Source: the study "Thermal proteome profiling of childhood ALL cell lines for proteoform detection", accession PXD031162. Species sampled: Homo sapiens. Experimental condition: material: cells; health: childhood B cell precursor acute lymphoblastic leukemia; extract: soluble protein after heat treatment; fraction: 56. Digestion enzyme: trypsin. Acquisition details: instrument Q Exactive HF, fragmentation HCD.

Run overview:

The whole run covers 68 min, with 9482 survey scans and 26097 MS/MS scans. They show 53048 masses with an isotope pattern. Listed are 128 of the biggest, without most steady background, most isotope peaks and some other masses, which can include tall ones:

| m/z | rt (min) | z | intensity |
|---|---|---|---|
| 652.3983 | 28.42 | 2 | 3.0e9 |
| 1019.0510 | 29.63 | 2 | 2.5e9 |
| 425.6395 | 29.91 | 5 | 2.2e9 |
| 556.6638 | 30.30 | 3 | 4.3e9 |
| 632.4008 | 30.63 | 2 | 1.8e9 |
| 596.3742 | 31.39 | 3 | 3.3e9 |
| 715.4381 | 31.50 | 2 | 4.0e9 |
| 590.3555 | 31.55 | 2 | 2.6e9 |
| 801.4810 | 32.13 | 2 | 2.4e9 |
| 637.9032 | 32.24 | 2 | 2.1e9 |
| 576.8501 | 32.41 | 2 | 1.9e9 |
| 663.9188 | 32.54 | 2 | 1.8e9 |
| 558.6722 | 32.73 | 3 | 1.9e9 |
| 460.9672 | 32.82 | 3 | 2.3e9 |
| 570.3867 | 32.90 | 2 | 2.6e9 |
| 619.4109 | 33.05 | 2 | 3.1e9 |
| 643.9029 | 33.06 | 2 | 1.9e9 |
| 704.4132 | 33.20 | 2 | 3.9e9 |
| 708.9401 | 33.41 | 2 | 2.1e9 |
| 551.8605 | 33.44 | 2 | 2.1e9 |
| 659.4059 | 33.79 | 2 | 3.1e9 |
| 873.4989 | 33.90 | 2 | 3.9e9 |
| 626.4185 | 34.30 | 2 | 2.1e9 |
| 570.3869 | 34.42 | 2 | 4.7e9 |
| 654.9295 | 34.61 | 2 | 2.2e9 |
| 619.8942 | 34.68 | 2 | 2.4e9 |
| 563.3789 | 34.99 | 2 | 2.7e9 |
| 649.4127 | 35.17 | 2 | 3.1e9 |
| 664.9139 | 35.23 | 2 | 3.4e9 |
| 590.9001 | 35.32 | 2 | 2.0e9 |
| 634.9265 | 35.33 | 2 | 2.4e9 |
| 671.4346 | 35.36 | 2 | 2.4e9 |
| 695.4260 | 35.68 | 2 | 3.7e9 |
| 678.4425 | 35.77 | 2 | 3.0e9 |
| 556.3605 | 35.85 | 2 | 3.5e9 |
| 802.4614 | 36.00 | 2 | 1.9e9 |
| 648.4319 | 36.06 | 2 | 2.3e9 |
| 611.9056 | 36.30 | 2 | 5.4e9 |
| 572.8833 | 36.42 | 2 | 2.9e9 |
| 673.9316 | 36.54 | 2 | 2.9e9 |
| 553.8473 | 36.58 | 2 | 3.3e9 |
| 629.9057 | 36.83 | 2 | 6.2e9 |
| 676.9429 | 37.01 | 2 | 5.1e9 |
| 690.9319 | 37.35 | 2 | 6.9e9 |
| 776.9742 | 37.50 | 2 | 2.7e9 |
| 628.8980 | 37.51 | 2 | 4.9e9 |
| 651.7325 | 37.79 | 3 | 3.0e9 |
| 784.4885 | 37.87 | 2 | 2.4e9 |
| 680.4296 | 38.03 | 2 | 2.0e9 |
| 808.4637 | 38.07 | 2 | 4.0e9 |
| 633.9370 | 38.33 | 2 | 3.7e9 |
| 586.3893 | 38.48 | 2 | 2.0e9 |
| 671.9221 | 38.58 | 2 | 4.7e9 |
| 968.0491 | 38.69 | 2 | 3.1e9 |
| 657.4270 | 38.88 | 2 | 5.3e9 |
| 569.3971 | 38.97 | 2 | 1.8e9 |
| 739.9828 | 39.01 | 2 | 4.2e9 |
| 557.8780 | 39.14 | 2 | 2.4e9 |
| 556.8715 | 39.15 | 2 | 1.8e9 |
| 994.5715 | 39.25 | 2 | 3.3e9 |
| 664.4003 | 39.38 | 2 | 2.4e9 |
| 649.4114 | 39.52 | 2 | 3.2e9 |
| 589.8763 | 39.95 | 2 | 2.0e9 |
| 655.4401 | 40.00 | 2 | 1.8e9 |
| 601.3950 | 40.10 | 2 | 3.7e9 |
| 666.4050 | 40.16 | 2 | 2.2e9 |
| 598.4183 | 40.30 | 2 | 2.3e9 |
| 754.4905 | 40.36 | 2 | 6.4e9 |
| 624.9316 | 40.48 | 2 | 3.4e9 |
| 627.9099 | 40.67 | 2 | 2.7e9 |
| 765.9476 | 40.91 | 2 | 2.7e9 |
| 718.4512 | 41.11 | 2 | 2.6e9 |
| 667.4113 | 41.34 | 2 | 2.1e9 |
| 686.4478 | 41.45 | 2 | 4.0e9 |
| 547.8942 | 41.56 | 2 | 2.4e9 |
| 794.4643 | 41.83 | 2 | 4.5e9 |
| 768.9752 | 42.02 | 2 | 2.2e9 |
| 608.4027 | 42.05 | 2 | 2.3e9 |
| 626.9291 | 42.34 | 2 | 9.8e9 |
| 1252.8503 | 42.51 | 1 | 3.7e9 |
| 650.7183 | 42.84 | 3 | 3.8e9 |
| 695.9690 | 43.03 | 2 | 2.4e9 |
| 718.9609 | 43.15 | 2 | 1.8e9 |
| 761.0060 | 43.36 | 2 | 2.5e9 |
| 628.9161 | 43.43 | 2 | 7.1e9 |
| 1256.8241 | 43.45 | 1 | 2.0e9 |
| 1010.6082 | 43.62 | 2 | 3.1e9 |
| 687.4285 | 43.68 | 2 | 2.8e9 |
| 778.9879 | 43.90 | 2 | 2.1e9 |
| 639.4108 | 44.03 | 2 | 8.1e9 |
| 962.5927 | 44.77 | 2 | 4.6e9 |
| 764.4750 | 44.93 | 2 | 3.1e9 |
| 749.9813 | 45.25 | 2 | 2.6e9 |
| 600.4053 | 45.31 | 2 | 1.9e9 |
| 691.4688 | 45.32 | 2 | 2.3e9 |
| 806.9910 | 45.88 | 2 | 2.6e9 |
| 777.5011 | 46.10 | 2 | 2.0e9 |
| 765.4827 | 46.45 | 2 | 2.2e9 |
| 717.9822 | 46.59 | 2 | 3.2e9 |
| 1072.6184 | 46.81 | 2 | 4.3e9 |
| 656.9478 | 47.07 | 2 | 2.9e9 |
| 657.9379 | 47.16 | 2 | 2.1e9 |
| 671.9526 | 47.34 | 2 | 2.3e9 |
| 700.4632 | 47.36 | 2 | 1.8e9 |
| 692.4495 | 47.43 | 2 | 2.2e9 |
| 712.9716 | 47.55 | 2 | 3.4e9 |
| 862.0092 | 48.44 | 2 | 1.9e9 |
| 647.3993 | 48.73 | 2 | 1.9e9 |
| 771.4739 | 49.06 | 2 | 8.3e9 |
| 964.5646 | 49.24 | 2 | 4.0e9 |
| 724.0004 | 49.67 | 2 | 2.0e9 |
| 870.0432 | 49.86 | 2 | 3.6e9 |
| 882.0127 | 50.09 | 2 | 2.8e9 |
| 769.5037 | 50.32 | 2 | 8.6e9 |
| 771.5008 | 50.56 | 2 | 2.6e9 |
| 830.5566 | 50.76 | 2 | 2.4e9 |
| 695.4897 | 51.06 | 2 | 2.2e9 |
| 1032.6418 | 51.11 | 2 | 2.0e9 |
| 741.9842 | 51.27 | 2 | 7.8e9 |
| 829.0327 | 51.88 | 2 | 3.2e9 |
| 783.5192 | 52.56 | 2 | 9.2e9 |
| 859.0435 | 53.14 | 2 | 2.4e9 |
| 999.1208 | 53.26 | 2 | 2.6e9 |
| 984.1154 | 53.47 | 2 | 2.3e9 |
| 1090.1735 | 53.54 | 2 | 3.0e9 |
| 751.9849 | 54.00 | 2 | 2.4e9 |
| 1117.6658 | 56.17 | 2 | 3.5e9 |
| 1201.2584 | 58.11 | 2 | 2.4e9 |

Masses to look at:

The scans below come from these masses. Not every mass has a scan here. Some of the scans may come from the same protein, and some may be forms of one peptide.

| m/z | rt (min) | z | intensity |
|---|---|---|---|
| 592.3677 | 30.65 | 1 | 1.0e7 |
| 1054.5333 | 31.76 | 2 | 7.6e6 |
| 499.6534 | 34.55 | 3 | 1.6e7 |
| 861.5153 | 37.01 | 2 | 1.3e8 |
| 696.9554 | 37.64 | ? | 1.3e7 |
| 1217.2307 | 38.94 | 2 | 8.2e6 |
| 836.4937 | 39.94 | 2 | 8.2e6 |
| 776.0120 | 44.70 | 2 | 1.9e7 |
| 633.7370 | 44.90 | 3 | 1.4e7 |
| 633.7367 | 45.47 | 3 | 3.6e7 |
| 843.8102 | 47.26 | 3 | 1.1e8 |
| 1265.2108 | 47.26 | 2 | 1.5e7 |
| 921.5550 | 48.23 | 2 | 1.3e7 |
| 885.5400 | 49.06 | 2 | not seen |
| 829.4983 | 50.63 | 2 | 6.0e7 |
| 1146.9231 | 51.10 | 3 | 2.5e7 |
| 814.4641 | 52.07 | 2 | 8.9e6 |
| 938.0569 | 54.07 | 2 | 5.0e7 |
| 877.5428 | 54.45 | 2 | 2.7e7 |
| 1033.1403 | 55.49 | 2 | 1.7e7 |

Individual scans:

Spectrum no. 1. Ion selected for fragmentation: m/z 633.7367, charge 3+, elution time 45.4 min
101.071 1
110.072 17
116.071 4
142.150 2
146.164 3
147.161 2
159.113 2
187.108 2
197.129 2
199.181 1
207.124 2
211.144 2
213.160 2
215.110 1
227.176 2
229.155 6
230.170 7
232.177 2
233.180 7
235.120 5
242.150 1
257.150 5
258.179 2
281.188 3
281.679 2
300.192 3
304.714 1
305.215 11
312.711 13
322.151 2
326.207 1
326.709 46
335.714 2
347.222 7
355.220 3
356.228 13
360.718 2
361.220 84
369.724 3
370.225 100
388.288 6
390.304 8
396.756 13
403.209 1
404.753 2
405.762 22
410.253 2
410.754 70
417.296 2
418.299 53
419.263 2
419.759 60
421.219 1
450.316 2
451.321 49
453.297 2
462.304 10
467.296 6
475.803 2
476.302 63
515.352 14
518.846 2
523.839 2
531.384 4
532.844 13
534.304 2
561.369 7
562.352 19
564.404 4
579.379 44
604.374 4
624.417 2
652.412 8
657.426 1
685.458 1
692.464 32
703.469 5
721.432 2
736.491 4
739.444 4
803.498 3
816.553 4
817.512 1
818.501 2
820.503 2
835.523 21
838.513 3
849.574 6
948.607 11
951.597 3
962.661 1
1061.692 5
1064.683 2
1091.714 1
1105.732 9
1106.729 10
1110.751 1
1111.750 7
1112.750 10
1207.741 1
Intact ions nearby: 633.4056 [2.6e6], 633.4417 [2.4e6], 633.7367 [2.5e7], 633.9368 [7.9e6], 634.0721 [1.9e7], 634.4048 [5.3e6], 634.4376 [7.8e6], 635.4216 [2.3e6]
Peak annotations: 451.32: y1 +K(tmtpro) | 579.38: y2 +Q | 692.46: y3 +I | 835.52: y4 +E(me) | 948.61: y5 +L | 1061.69: y6 +L | 418.30: b1 +(tmtpro)-L | 515.35: b2 +P | 652.41: b3 +H | 326.71: b3++ | 739.44: b4 +S | 370.23: b4++ | 838.51: b5 +V | 419.76: b5++ | 951.60: b6 +L | 476.30: b6++ | 1064.68: b7 +L | 532.84: b7++ | 1207.74: b8 +E(me) | 604.37: b8++ | 561.37: y2-H2O | 562.35: y2-NH3 | 281.68: y2-NH3++ | 817.51: y4-H2O | 818.50: y4-NH3 | 721.43: b4-H2O | 361.22: b4-H2O++ | 820.50: b5-H2O | 410.75: b5-H2O++ | 467.30: b6-H2O++ | 523.84: b7-H2O++ | 390.30: a1 | 624.42: a3 | 159.11: SV-CO internal | 187.11: SV internal | 199.18: LL-CO internal | 207.12: PH-CO internal | 213.16: VL internal | 227.18: LL internal | 229.16: LE(me)-CO internal | 235.12: PH internal | 242.15: IQ internal | 257.15: LE(me) internal | 300.19: SVL internal | 322.15: PHS internal | 421.22: PHSV internal | 534.30: PHSVL internal | 101.07: Q immonium | 110.07: H immonium | 305.22: cleaved tag
Top hit: (tmtpro)-LPHSVLLE(me)IQK(tmtpro), 90%
Source protein: Phosphoserine aminotransferase (PSAT1, Q9Y617)

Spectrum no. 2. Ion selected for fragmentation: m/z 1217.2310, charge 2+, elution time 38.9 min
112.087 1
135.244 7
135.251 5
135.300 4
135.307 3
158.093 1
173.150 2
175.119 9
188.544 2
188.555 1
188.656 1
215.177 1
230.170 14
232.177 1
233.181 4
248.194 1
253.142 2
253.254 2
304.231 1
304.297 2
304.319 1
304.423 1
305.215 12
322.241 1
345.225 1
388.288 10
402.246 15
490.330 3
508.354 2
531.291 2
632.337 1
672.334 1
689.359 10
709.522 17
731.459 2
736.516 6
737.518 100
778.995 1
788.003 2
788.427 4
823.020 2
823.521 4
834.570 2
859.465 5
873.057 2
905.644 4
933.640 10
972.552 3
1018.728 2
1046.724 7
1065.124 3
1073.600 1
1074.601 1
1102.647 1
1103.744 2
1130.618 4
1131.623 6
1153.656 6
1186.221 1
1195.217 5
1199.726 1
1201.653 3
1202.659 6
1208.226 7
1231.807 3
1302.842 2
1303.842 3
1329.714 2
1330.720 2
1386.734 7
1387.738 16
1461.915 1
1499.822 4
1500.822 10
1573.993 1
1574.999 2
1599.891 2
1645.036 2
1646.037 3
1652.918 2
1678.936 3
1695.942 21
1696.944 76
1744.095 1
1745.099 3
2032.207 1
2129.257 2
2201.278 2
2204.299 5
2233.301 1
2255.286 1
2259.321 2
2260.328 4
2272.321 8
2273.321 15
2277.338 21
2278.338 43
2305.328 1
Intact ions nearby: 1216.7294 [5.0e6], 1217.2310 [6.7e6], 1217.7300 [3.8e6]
Peak annotations: 175.12: y1 +R | 345.23: y3 +GL | 402.25: y4 +G | 531.29: y5 +E | 632.34: y6 +T | 689.36: y7 +G | 788.43: y8 +V | 859.47: y9 +A | 972.55: y10 +L | 1073.60: y11 +T | 1130.62: y12 +G | 1201.65: y13 +A | 1329.71: y14 +Q | 1386.73: y15 +G | 1499.82: y16 +L | 1695.94: y18 +PV | 737.52: b1 +(tmtpro)-K(tmtpro) | 834.57: b2 +P | 933.64: b3 +V | 1046.72: b4 +L | 1103.74: b5 +G | 1231.81: b6 +Q | 1302.84: b7 +A | 1573.99: b10 +GTL | 1645.04: b11 +A | 823.02: b11++ | 1744.10: b12 +V | 158.09: y1-NH3 | 672.33: y7-NH3 | 779.00: b10-NH3++ | 709.52: a1 | 905.64: a3 | 1018.73: a4 | 1208.23: p-NH3++ | 112.09: R-NH3 immonium | 305.22: cleaved tag | 823.52: b11++ isotope | 1074.60: y11 isotope | 1131.62: y12 isotope | 1202.66: y13 isotope | 1303.84: b7 isotope | 1330.72: y14 isotope | 1387.74: y15 isotope | 1500.82: y16 isotope | 1575.00: b10 isotope | 1646.04: b11 isotope | 1696.94: y18 isotope | 1745.10: b12 isotope
Top hit: (tmtpro)-K(tmtpro)PVLGQAGTLAVGTEGGLR via the M+1 peak, 99%
Source protein: Alpha-mannosidase 2C1 (MAN2C1, Q9NTJ4)

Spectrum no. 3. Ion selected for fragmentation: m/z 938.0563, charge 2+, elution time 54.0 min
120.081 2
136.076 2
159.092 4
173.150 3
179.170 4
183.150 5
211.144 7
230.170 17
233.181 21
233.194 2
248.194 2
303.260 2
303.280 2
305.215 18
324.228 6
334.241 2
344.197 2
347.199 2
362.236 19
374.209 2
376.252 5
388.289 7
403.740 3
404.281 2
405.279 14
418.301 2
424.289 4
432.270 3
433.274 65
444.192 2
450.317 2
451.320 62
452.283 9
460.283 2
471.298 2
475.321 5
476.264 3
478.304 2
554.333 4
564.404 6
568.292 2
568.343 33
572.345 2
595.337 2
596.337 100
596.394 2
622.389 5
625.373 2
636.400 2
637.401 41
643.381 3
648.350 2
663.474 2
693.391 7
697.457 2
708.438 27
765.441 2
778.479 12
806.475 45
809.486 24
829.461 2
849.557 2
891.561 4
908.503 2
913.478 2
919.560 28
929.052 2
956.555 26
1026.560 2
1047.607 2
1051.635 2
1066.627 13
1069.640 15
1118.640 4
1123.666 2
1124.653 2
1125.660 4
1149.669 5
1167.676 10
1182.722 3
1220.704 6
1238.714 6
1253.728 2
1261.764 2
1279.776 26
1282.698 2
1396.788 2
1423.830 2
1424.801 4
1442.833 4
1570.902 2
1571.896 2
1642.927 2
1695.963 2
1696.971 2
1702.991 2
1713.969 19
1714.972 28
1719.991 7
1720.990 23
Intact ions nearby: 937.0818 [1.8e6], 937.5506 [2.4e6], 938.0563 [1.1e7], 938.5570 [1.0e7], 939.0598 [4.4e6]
Peak annotations: 451.32: y1 +K(tmtpro) | 637.40: y2 +W | 708.44: y3 +A | 809.49: y4 +T | 956.56: y5 +F | 1069.64: y6 +I | 1182.72: y7 +I | 1279.78: y8 +P | 1442.83: y9 +Y | 362.24: b1 +(tmtpro)-G | 433.27: b2 +A | 596.34: b3 +Y | 693.39: b4 +P | 806.48: b5 +I | 919.56: b6 +I | 1066.63: b7 +F | 1167.68: b8 +T | 1238.71: b9 +A | 1424.80: b10 +W | 1051.64: y6-H2O | 1261.76: y8-H2O | 1149.67: b8-H2O | 1220.70: b9-H2O | 334.24: a1 | 405.28: a2 | 568.34: a3 | 778.48: a5 | 891.56: a6 | 929.05: p-H2O++ | 183.15: PI-CO internal | 211.14: PI internal | 324.23: PII internal | 374.21: YPI internal | 471.30: PIIF internal | 572.35: PIIFT internal | 643.38: PIIFTA internal | 120.08: F immonium | 136.08: Y immonium | 159.09: W immonium | 305.22: cleaved tag
Top hit: (tmtpro)-GAYPIIFTAWK(tmtpro), 99%
Source protein: Armadillo repeat-containing protein 6 (ARMC6, Q6NXE6)

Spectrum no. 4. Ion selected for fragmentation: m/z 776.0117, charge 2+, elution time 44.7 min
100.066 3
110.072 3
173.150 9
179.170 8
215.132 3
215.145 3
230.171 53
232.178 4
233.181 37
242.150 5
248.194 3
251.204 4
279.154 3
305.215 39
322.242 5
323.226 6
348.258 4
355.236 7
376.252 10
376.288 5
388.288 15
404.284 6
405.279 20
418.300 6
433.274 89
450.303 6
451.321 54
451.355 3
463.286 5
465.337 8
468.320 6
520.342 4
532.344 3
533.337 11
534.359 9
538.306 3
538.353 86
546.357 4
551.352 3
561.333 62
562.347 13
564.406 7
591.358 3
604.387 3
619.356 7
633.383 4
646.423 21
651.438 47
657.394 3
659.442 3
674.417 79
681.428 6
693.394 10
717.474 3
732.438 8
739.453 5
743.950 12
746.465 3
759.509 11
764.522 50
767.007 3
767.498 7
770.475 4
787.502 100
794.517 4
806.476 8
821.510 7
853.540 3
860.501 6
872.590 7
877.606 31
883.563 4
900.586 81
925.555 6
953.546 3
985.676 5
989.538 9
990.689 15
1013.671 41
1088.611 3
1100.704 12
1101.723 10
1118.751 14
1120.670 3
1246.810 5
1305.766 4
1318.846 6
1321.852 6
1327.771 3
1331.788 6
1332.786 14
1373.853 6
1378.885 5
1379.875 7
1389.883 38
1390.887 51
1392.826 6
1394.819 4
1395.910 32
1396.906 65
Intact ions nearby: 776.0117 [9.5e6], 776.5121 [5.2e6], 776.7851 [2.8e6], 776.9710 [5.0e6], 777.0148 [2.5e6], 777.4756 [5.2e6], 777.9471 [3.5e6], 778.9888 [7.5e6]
Peak annotations: 451.32: y1 +K(tmtpro) | 538.35: y2 +S | 651.44: y3 +I | 764.52: y4 +L | 877.61: y5 +L | 990.69: y6 +L | 1118.75: y7 +Q | 433.27: b1 +(tmtpro)-Q | 561.33: b2 +Q | 674.42: b3 +L | 787.50: b4 +L | 900.59: b5 +L | 1013.67: b6 +I | 1100.70: b7 +S | 520.34: y2-H2O | 1101.72: y7-NH3 | 657.39: b3-NH3 | 770.48: b4-NH3 | 883.56: b5-NH3 | 405.28: a1 | 533.34: a2 | 646.42: a3 | 759.51: a4 | 872.59: a5 | 985.68: a6 | 767.01: p-H2O++ | 767.50: p-NH3++ | 242.15: QL internal | 355.24: QLL internal | 468.32: QLLL internal | 305.22: cleaved tag
Top hit: (tmtpro)-QQLLLISK(tmtpro), 99%
Source protein: Conserved oligomeric Golgi complex subunit 7 (COG7, P83436)

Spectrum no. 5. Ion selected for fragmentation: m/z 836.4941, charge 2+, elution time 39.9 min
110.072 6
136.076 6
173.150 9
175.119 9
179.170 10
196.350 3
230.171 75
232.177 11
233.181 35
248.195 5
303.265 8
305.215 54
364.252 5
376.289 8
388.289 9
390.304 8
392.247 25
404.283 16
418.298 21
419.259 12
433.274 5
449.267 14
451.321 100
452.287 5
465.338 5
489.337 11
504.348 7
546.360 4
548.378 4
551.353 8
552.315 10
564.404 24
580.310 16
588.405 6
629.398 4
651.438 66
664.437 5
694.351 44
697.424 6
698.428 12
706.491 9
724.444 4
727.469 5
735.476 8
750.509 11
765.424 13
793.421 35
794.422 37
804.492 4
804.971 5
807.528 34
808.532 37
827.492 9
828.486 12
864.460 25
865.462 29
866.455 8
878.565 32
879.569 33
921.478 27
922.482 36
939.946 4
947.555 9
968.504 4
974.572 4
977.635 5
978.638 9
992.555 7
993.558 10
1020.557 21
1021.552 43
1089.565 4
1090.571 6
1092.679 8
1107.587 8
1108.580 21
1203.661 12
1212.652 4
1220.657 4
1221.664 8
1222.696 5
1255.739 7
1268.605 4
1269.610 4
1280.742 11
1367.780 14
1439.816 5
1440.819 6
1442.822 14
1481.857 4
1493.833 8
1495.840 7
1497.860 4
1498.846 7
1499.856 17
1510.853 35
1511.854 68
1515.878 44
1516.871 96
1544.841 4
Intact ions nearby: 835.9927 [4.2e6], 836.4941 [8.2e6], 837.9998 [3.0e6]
Peak annotations: 451.32: y1 +K(tmtpro) | 651.44: y3 +TV | 878.57: y5 +IN | 977.64: y6 +V | 580.31: b2 +(tmtpro)-M(ox)Q | 694.35: b3 +N | 793.42: b4 +V | 1020.56: b6 +IN | 1220.66: b8 +TV | 552.32: a2 | 765.42: a4 | 992.56: a6 | 305.22: cleaved tag | 794.42: b4 isotope | 879.57: y5 isotope | 978.64: y6 isotope | 993.56: a6 isotope | 1021.55: b6 isotope | 1221.66: b8 isotope
Top hit: (tmtpro)-M(ox)QNVINTVK(tmtpro) via the M+1 peak, 95%
Source protein: Ubiquitin-like-conjugating enzyme ATG3 (ATG3, Q9NT62)

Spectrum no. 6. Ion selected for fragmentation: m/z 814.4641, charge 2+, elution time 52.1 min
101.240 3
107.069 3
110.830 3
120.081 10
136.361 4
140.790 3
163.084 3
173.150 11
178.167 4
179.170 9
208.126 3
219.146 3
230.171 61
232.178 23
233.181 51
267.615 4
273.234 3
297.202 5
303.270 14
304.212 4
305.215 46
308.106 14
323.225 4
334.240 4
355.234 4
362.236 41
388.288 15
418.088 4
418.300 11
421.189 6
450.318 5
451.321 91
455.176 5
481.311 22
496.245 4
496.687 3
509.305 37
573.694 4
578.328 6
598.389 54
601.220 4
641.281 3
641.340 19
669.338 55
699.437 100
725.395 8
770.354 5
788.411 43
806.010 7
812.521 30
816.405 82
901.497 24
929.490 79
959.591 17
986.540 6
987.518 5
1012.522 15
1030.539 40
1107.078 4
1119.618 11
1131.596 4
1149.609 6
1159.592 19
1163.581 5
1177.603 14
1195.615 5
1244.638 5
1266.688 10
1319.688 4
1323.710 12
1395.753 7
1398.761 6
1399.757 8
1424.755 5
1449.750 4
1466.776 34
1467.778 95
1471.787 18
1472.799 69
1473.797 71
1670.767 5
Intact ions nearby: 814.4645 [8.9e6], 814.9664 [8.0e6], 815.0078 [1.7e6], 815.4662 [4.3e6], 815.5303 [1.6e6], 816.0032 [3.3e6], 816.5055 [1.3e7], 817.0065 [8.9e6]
Peak annotations: 451.32: y1 +K(tmtpro) | 598.39: y2 +F | 699.44: y3 +T | 812.52: y4 +I | 959.59: y5 +F | 1119.62: y6 +C(cam) | 1266.69: y7 +F | 362.24: b1 +(tmtpro)-G | 509.31: b2 +F | 669.34: b3 +C(cam) | 816.41: b4 +F | 929.49: b5 +I | 1030.54: b6 +T | 1177.60: b7 +F | 1012.52: b6-H2O | 1159.59: b7-H2O | 334.24: a1 | 481.31: a2 | 641.34: a3 | 788.41: a4 | 901.50: a5 | 1149.61: a7 | 308.11: FC(cam) internal | 421.19: C(cam)FI internal | 455.18: FC(cam)F internal | 120.08: F immonium | 305.22: cleaved tag
Top hit: (tmtpro)-GFC(cam)FITFK(tmtpro), 99%
Source protein: Heterogeneous nuclear ribonucleoprotein D0 (HNRNPD, Q14103)

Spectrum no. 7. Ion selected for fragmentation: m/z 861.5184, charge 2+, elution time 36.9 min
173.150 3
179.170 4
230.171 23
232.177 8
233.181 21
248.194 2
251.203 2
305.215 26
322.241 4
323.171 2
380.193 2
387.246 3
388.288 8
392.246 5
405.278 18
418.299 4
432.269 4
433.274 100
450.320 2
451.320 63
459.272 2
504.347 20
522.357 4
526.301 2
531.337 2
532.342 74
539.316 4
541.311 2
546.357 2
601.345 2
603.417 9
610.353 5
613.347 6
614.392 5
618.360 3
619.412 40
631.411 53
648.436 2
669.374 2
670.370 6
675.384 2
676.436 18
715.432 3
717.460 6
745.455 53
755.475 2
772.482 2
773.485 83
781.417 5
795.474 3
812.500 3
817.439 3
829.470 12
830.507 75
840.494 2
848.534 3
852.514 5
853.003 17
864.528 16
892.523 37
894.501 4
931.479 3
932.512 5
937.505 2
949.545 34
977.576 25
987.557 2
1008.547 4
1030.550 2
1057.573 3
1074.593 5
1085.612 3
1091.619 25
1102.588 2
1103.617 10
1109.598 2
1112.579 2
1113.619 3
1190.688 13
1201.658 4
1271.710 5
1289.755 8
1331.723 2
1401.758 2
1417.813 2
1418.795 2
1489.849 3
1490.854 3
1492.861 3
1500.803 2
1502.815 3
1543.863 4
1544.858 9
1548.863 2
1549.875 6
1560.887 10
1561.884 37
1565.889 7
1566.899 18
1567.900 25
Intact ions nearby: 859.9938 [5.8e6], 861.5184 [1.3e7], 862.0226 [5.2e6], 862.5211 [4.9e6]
Peak annotations: 451.32: y1 +K(tmtpro) | 522.36: y2 +A | 619.41: y3 +P | 676.44: y4 +G | 773.49: y5 +P | 387.25: y5++ | 830.51: y6 +G | 977.58: y7 +F | 1091.62: y8 +N | 1190.69: y9 +V | 1289.76: y10 +V | 433.27: b1 +(tmtpro)-Q | 532.34: b2 +V | 631.41: b3 +V | 745.46: b4 +N | 892.52: b5 +F | 949.55: b6 +G | 1103.62: b8 +PG | 1271.71: b10 +PA | 1074.59: y8-NH3 | 932.51: b6-NH3 | 1085.61: b8-H2O | 405.28: a1 | 504.35: a2 | 603.42: a3 | 717.46: a4 | 864.53: a5 | 852.51: p-H2O++ | 853.00: p-NH3++ | 323.17: PGPA internal | 305.22: cleaved tag
Top hit: (tmtpro)-QVVNFGPGPAK(tmtpro), 99%
Source protein: Phosphoserine aminotransferase (PSAT1, Q9Y617)

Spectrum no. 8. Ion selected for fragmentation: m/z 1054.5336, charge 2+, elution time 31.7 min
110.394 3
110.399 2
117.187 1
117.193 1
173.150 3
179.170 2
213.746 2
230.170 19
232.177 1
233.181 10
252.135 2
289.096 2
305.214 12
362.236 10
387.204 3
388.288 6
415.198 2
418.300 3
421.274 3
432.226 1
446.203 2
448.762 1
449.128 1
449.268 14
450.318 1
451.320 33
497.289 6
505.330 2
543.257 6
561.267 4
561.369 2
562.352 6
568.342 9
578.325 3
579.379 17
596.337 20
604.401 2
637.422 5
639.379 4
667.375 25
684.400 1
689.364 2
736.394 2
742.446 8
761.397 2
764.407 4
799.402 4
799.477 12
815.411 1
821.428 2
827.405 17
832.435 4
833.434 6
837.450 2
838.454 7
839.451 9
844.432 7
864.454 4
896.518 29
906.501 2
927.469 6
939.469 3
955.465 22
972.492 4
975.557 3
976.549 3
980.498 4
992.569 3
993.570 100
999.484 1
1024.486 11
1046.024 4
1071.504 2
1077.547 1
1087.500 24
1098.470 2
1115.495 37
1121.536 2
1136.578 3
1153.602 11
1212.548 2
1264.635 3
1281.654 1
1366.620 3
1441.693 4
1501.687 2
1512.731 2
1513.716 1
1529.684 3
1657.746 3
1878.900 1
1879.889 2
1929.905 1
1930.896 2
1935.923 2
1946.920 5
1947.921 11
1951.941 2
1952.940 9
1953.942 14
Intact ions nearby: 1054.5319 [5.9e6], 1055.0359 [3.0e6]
Peak annotations: 451.32: y1 +K(tmtpro) | 579.38: y2 +Q | 742.45: y3 +Y | 896.52: y5 +PG | 993.57: y6 +P | 497.29: y6++ | 1153.60: y7 +C(cam) | 1281.65: y8 +Q | 1441.69: y9 +C(cam) | 1512.73: y10 +A | 362.24: b1 +(tmtpro)-G | 449.27: b2 +S | 596.34: b3 +F | 667.38: b4 +A | 827.41: b5 +C(cam) | 955.47: b6 +Q | 1115.50: b7 +C(cam) | 1212.55: b8 +P | 1366.62: b10 +PG | 1529.68: b11 +Y | 1657.75: b12 +Q | 561.37: y2-H2O | 562.35: y2-NH3 | 976.55: y6-NH3 | 1136.58: y7-NH3 | 1264.64: y8-NH3 | 578.33: b3-H2O | 1098.47: b7-NH3 | 421.27: a2 | 568.34: a3 | 639.38: a4 | 927.47: a6 | 1087.50: a7 | 1501.69: a11 | 1046.02: p-NH3++ | 252.14: PPG internal | 289.10: C(cam)Q internal | 415.20: PPGY internal | 446.20: PGYQ internal | 449.13: C(cam)QC(cam) internal | 543.26: PPGYQ internal | 305.21: cleaved tag
Top hit: (tmtpro)-GSFAC(cam)QC(cam)PPGYQK(tmtpro), 99%
Source protein: EGF-containing fibulin-like extracellular matrix protein 1 (EFEMP1, Q12805)

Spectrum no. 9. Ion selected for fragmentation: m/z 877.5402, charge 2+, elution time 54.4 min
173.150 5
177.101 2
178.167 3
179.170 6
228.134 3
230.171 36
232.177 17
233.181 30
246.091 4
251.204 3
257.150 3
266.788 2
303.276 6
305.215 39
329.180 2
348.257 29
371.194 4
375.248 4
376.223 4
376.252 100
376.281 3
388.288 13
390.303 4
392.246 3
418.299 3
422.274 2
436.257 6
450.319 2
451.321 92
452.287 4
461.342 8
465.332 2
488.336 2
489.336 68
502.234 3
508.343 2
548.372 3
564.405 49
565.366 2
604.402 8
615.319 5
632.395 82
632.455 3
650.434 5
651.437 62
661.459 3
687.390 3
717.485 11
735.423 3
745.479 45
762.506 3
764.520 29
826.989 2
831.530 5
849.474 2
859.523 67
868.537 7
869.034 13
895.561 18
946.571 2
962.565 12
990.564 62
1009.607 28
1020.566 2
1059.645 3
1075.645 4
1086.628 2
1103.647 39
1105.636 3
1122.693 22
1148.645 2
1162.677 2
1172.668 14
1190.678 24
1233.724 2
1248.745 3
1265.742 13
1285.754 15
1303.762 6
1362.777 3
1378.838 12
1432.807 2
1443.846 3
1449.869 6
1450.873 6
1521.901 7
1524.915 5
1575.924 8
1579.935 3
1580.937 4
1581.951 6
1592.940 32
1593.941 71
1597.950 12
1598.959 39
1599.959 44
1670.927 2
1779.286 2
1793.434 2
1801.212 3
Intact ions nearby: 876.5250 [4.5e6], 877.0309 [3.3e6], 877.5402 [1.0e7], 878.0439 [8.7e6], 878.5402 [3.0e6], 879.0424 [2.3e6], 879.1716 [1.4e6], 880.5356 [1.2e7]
Peak annotations: 451.32: y1 +K(tmtpro) | 564.41: y2 +L | 651.44: y3 +S | 764.52: y4 +L | 895.56: y5 +M | 1009.61: y6 +N | 1122.69: y7 +L | 1265.74: y8 +E(me) | 1378.84: y9 +L | 376.25: b1 +(tmtpro)-A | 489.34: b2 +L | 632.40: b3 +E(me) | 745.48: b4 +L | 859.52: b5 +N | 990.56: b6 +M | 1103.65: b7 +L | 1190.68: b8 +S | 1303.76: b9 +L | 1086.63: b7-NH3 | 1172.67: b8-H2O | 1285.75: b9-H2O | 348.26: a1 | 461.34: a2 | 604.40: a3 | 717.49: a4 | 831.53: a5 | 962.57: a6 | 1162.68: a8 | 868.54: p-H2O++ | 869.03: p-NH3++ | 228.13: LN internal | 246.09: NM internal | 257.15: LE(me) internal | 371.19: E(me)LN internal | 502.23: E(me)LNM internal | 305.22: cleaved tag
Top hit: (tmtpro)-ALE(me)LNMLSLK(tmtpro), 90%
Source protein: Phosphoserine aminotransferase (PSAT1, Q9Y617)

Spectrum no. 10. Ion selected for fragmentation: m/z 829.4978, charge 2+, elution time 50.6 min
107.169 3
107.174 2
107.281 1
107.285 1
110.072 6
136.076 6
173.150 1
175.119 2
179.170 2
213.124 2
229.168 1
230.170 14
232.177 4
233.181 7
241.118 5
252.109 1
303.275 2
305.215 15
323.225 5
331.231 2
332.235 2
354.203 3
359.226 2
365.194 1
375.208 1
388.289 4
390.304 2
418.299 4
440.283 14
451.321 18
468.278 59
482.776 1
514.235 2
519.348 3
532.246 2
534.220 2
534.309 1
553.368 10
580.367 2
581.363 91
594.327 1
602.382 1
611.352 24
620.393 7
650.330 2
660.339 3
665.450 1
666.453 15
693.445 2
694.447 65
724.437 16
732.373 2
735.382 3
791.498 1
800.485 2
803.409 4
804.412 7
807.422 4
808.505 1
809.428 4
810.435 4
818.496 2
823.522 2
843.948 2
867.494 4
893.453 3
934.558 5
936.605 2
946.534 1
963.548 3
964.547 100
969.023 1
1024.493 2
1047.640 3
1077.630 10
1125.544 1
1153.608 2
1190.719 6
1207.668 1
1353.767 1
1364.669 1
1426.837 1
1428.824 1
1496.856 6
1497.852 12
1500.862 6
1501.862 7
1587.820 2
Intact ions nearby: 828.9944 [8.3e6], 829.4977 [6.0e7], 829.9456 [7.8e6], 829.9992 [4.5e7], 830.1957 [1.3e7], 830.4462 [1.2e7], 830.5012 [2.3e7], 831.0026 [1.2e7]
Peak annotations: 451.32: y1 +K(tmtpro) | 611.35: y2 +C(cam) | 724.44: y3 +L | 867.49: y4 +E(me) | 964.55: y5 +P | 482.78: y5++ | 1077.63: y6 +I | 1190.72: y7 +L | 468.28: b1 +(tmtpro)-Y | 581.36: b2 +L | 694.45: b3 +I | 791.50: b4 +P | 934.56: b5 +E(me) | 1047.64: b6 +L | 1207.67: b7 +C(cam) | 594.33: y2-NH3 | 946.53: y5-H2O | 440.28: a1 | 553.37: a2 | 666.45: a3 | 213.12: PE(me)-CO internal | 241.12: PE(me) internal | 354.20: IPE(me) internal | 514.24: PE(me)LC(cam) internal | 136.08: Y immonium | 305.22: cleaved tag
Top hit: (tmtpro)-YLIPE(me)LC(cam)K(tmtpro), 90%
Source protein: Methylthioribulose-1-phosphate dehydratase (APIP, Q96GX9)

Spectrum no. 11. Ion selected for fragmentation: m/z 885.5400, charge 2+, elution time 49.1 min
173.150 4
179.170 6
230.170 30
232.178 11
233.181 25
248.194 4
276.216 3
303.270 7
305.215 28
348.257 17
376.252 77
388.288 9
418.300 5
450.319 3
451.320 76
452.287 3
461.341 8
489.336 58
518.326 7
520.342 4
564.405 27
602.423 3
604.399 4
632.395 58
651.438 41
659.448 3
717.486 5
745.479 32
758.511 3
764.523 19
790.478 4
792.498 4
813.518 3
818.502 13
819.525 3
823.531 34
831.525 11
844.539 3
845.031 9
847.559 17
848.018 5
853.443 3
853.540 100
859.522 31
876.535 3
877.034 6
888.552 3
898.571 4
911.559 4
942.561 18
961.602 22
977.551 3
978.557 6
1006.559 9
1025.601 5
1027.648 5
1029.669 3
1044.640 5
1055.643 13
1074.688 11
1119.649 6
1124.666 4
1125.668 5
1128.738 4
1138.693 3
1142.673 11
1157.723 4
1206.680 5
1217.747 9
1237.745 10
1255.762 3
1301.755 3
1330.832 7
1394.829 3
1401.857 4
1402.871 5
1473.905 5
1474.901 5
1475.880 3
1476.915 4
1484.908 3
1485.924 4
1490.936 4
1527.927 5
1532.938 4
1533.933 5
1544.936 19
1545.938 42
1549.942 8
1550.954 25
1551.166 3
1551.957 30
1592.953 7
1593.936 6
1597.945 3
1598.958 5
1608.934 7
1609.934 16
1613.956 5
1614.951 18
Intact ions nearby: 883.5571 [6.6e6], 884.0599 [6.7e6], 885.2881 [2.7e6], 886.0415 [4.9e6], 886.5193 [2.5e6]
Against scan 9, this peptide measures about 16.00 Da heavier. The peaks in common include that scan's b2, b3, b4, b5, y1, y2, y3 and y4. Moved by the same mass: that scan's b6 to 1006.56, b7 to 1119.65, b8 to 1206.68, y5 to 911.56, y6 to 1025.60.
Peak annotations: 451.32: y1 +K(tmtpro) | 564.41: y2 +L | 651.44: y3 +S | 764.52: y4 +L | 911.56: y5 +M(ox) | 1025.60: y6 +N | 1138.69: y7 +L | 1394.83: y9 +LE(me) | 376.25: b1 +(tmtpro)-A | 489.34: b2 +L | 632.40: b3 +E(me) | 745.48: b4 +L | 859.52: b5 +N | 1006.56: b6 +M(ox) | 1119.65: b7 +L | 1206.68: b8 +S | 847.56: y5-CH4SO | 961.60: y6-CH4SO | 1074.69: y7-CH4SO | 1217.75: y8-CH4SO | 1330.83: y9-CH4SO | 942.56: b6-CH4SO | 1055.64: b7-CH4SO | 1142.67: b8-CH4SO | 1255.76: b9-CH4SO | 1301.76: b9-H2O | 348.26: a1 | 461.34: a2 | 604.40: a3 | 717.49: a4 | 831.53: a5 | 978.56: a6 | 853.54: p-CH4SO++ | 876.54: p-H2O++ | 877.03: p-NH3++ | 305.22: cleaved tag
Top hit: (tmtpro)-ALE(me)LNM(ox)LSLK(tmtpro), 90%
Source protein: Phosphoserine aminotransferase (PSAT1, Q9Y617)

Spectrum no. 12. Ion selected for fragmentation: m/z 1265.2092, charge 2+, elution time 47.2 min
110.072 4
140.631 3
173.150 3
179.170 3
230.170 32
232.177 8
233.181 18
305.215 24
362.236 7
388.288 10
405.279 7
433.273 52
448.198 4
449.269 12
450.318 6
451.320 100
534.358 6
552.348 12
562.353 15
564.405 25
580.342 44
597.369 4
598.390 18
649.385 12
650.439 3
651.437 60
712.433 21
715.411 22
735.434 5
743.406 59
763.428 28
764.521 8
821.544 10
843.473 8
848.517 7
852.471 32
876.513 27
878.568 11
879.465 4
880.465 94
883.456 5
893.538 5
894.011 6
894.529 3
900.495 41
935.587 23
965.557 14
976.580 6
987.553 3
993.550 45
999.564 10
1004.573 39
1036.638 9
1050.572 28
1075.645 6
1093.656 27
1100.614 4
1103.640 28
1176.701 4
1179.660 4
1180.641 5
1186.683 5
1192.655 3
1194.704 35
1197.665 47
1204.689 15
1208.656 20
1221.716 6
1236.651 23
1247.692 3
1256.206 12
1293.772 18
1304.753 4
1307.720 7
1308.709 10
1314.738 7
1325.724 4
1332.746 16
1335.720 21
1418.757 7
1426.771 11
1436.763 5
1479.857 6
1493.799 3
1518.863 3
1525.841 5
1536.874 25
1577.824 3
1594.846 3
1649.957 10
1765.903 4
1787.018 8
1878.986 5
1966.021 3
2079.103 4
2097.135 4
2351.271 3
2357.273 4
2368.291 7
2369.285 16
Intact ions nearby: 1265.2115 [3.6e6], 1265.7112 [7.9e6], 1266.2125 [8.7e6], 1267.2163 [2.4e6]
Peak annotations: 451.32: y1 +K(tmtpro) | 564.41: y2 +L | 651.44: y3 +S | 764.52: y4 +I | 821.54: y5 +G | 878.57: y6 +G | 935.59: y7 +G | 1036.64: y8 +T | 1093.66: y9 +G | 1194.70: y10 +T | 1293.77: y11 +V | 1479.86: y12 +W | 1536.87: y13 +G | 1649.96: y14 +L | 1787.02: y15 +H | 894.01: y15++ | 2097.14: y17 +FY | 433.27: b1 +(tmtpro)-Q | 580.34: b2 +F | 743.41: b3 +Y | 880.47: b4 +H | 993.55: b5 +L | 1050.57: b6 +G | 1236.65: b7 +W | 1335.72: b8 +V | 1436.76: b9 +T | 1493.80: b10 +G | 1594.85: b11 +T | 1765.90: b14 +GGG | 883.46: b14++ | 1878.99: b15 +I | 1966.02: b16 +S | 2079.10: b17 +L | 1075.65: y9-H2O | 1176.70: y10-H2O | 1518.86: y13-H2O | 1418.76: b9-H2O | 1577.82: b11-NH3 | 405.28: a1 | 552.35: a2 | 715.41: a3 | 852.47: a4 | 965.56: a5 | 1208.66: a7 | 1307.72: a8 | 1256.21: p-H2O++ | 448.20: FYH internal | 110.07: H immonium | 305.22: cleaved tag
Top hit: (tmtpro)-QFYHLGWVTGTGGGISLK(tmtpro), 99%
Source protein: Methylthioribulose-1-phosphate dehydratase (APIP, Q96GX9)

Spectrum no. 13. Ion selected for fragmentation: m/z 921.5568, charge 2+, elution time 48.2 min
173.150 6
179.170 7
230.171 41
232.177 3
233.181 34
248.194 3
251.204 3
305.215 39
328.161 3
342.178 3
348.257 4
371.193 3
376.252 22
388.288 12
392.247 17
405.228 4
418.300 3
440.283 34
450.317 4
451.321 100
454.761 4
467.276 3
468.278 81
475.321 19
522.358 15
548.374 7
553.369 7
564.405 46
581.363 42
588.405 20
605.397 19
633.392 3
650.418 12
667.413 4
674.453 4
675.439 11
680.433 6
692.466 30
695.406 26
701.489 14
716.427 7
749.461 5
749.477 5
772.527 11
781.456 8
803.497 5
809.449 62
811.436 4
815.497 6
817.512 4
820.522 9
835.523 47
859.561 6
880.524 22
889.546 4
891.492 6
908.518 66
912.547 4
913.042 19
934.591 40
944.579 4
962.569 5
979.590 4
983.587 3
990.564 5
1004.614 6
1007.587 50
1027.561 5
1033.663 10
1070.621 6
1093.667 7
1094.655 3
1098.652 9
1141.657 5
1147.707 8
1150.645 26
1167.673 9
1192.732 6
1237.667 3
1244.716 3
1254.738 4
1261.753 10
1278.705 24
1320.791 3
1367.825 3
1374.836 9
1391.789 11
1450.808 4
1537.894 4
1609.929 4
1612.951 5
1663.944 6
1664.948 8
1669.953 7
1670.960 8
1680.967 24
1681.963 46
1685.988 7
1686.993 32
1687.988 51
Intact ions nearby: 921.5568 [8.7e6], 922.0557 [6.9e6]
Peak annotations: 451.32: y1 +K(tmtpro) | 564.41: y2 +L | 692.47: y3 +Q | 835.52: y4 +E(me) | 934.59: y5 +V | 1033.66: y6 +V | 1147.71: y7 +N | 1261.75: y8 +N | 1374.84: y9 +L | 468.28: b1 +(tmtpro)-Y | 581.36: b2 +L | 695.41: b3 +N | 809.45: b4 +N | 908.52: b5 +V | 1007.59: b6 +V | 1150.65: b7 +E(me) | 1278.71: b8 +Q | 1391.79: b9 +L | 674.45: y3-H2O | 675.44: y3-NH3 | 817.51: y4-H2O | 1244.72: y8-NH3 | 891.49: b5-NH3 | 990.56: b6-NH3 | 440.28: a1 | 553.37: a2 | 667.41: a3 | 781.46: a4 | 880.52: a5 | 979.59: a6 | 912.55: p-H2O++ | 913.04: p-NH3++ | 328.16: NNV internal | 342.18: LNN internal | 371.19: VE(me)Q internal | 305.22: cleaved tag
Top hit: (tmtpro)-YLNNVVE(me)QLK(tmtpro), 90%
Source protein: Mitotic spindle assembly checkpoint protein MAD2A (MAD2L1, Q13257)

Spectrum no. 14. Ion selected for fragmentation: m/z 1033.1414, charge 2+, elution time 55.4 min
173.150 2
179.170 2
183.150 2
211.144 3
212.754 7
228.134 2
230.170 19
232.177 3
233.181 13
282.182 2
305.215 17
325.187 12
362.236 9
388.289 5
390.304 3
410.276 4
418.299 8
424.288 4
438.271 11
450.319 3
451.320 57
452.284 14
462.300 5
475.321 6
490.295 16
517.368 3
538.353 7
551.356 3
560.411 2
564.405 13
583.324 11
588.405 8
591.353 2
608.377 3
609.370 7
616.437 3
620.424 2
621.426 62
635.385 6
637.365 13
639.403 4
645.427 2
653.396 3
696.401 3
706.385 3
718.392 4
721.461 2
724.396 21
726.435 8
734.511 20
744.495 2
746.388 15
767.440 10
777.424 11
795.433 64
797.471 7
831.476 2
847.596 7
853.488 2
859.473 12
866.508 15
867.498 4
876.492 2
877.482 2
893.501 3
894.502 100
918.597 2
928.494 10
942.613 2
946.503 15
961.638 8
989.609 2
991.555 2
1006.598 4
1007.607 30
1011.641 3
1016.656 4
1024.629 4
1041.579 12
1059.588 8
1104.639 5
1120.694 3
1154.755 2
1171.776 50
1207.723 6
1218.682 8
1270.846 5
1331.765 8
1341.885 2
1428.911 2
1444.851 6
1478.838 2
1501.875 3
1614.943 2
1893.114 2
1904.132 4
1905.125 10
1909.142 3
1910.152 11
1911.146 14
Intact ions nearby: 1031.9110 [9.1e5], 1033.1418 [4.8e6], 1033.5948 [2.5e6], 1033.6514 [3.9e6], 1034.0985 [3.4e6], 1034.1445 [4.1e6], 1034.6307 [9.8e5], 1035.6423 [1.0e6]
Peak annotations: 451.32: y1 +K(tmtpro) | 564.41: y2 +L | 621.43: y3 +G | 734.51: y4 +I | 847.60: y5 +L | 961.64: y6 +N | 1171.78: y8 +PL | 1270.85: y9 +V | 1341.89: y10 +A | 1428.91: y11 +S | 362.24: b1 +(tmtpro)-G | 490.30: b2 +Q | 637.37: b3 +F | 724.40: b4 +S | 795.43: b5 +A | 894.50: b6 +V | 991.56: b7 +P | 1104.64: b8 +L | 1218.68: b9 +N | 1331.77: b10 +L | 1444.85: b11 +I | 1501.88: b12 +G | 1614.94: b13 +L | 1154.76: y8-NH3 | 706.39: b4-H2O | 777.42: b5-H2O | 876.49: b6-H2O | 877.48: b6-NH3 | 462.30: a2 | 609.37: a3 | 696.40: a4 | 767.44: a5 | 866.51: a6 | 1024.63: p-NH3++ | 183.15: PL-CO internal | 211.14: PL internal | 228.13: LN internal | 325.19: PLN internal | 438.27: PLNL internal | 551.36: PLNLI internal | 608.38: PLNLIG internal | 305.22: cleaved tag
Top hit: (tmtpro)-GQFSAVPLNLIGLK(tmtpro), 99%
Source protein: Phosphoserine aminotransferase (PSAT1, Q9Y617)

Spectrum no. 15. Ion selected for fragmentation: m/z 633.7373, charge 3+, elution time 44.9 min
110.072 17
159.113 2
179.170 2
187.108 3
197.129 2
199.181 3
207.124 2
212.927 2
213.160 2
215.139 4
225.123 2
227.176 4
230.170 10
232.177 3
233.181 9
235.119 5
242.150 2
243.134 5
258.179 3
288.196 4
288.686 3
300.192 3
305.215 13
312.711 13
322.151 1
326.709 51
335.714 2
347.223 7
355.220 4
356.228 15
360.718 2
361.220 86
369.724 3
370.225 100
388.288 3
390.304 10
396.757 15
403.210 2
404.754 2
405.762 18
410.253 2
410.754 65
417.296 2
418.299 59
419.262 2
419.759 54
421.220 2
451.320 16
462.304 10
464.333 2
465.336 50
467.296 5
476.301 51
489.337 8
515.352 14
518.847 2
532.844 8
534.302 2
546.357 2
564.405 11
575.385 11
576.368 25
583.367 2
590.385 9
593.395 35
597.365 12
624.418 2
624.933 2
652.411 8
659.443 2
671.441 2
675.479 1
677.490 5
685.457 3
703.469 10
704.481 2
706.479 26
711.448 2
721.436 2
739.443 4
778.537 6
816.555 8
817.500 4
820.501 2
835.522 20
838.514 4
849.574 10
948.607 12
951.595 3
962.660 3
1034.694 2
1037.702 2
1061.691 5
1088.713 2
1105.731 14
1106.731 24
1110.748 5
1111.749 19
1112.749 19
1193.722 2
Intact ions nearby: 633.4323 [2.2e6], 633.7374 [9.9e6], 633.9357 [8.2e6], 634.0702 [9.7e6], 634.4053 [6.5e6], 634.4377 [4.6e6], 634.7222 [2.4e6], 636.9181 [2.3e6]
Same neutral mass and time as scan 1, whose b5, b5++, b6, b6++, b7++, y4, y5 and y6 are here too. So it is probably the same peptide, although on its own this scan gives no match.
Peak annotations: -
Top hit: no confident match

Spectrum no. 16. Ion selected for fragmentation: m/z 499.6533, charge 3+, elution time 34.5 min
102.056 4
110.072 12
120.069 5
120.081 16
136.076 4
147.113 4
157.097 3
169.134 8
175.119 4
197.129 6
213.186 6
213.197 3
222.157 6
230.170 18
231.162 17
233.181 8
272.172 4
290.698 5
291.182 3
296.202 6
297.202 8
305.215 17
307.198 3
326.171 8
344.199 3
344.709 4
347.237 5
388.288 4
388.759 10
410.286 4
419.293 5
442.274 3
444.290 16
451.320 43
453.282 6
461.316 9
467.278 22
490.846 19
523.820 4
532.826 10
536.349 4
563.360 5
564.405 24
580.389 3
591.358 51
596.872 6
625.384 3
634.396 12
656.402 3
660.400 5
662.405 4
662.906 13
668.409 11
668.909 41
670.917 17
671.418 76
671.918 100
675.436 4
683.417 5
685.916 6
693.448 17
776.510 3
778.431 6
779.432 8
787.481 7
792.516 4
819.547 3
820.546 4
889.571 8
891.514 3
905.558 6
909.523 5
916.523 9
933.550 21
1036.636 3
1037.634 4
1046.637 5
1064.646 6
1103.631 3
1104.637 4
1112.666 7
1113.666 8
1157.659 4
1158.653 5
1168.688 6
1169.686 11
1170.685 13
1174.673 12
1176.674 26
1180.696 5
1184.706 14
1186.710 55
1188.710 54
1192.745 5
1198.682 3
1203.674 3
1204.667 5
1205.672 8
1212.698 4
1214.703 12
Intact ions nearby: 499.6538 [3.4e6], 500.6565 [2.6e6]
Peak annotations: 451.32: y1 +K(tmtpro) | 564.41: y2 +I | 693.45: y3 +E | 792.52: y4 +V | 889.57: y5 +P | 1036.64: y6 +F | 461.32: b1 +(tmtpro)-R | 231.16: b1++ | 933.55: b5 | 467.28: b5++ | 1046.64: b6 +I | 523.82: b6++ | 675.44: y3-H2O | 591.36: b2-NH3 | 344.71: b3-NH3++ | 787.48: b4-NH3 | 916.52: b5-NH3 | 580.39: a2 | 905.56: a5 | 326.17: PVE internal | 344.20: FPV internal | 102.06: E immonium | 120.08: F immonium | 305.22: cleaved tag
Top hit: (tmtpro)-RFPVEIK(tmtpro), 99%
Source protein: Asparagine--tRNA ligase, cytoplasmic (NARS1, O43776)

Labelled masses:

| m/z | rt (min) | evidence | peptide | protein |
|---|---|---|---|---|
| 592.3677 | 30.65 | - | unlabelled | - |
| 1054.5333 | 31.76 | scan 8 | (tmtpro)-GSFAC(cam)QC(cam)PPGYQK(tmtpro) | EFEMP1 |
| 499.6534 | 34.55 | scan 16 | (tmtpro)-RFPVEIK(tmtpro) | NARS1 |
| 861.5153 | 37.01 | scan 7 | (tmtpro)-QVVNFGPGPAK(tmtpro) | PSAT1 |
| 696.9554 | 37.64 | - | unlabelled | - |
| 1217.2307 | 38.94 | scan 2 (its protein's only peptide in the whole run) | (tmtpro)-K(tmtpro)PVLGQAGTLAVGTEGGLR via the M+1 peak | MAN2C1 (rests on one peptide) |
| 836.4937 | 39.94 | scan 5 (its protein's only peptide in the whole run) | (tmtpro)-M(ox)QNVINTVK(tmtpro) via the M+1 peak | ATG3 (rests on one peptide) |
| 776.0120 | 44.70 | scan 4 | (tmtpro)-QQLLLISK(tmtpro) | COG7 |
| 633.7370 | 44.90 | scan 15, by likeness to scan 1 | (tmtpro)-LPHSVLLE(me)IQK(tmtpro) | PSAT1 |
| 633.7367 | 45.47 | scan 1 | (tmtpro)-LPHSVLLE(me)IQK(tmtpro) | PSAT1 |
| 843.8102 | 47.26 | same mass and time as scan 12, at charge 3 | (tmtpro)-QFYHLGWVTGTGGGISLK(tmtpro) | APIP |
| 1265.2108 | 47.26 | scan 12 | (tmtpro)-QFYHLGWVTGTGGGISLK(tmtpro) | APIP |
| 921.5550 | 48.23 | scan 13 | (tmtpro)-YLNNVVE(me)QLK(tmtpro) | MAD2L1 |
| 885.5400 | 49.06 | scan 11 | (tmtpro)-ALE(me)LNM(ox)LSLK(tmtpro) | PSAT1 |
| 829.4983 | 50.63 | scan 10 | (tmtpro)-YLIPE(me)LC(cam)K(tmtpro) | APIP |
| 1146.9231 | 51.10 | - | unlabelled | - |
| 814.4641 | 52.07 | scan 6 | (tmtpro)-GFC(cam)FITFK(tmtpro) | HNRNPD |
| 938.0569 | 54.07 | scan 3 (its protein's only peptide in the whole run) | (tmtpro)-GAYPIIFTAWK(tmtpro) | ARMC6 (rests on one peptide) |
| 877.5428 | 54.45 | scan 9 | (tmtpro)-ALE(me)LNMLSLK(tmtpro) | PSAT1 |
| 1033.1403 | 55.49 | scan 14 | (tmtpro)-GQFSAVPLNLIGLK(tmtpro) | PSAT1 |

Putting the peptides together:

- Scans 1, 7, 9, 11 and 14: 4 peptides of Phosphoserine aminotransferase (PSAT1, Q9Y617). These scans cover residues 6-27, 81-94 and 324-333 of its 370 residues.
- Scans 10 and 12: 2 peptides of Methylthioribulose-1-phosphate dehydratase (APIP, Q96GX9). These scans cover residues 26-51 of its 242 residues.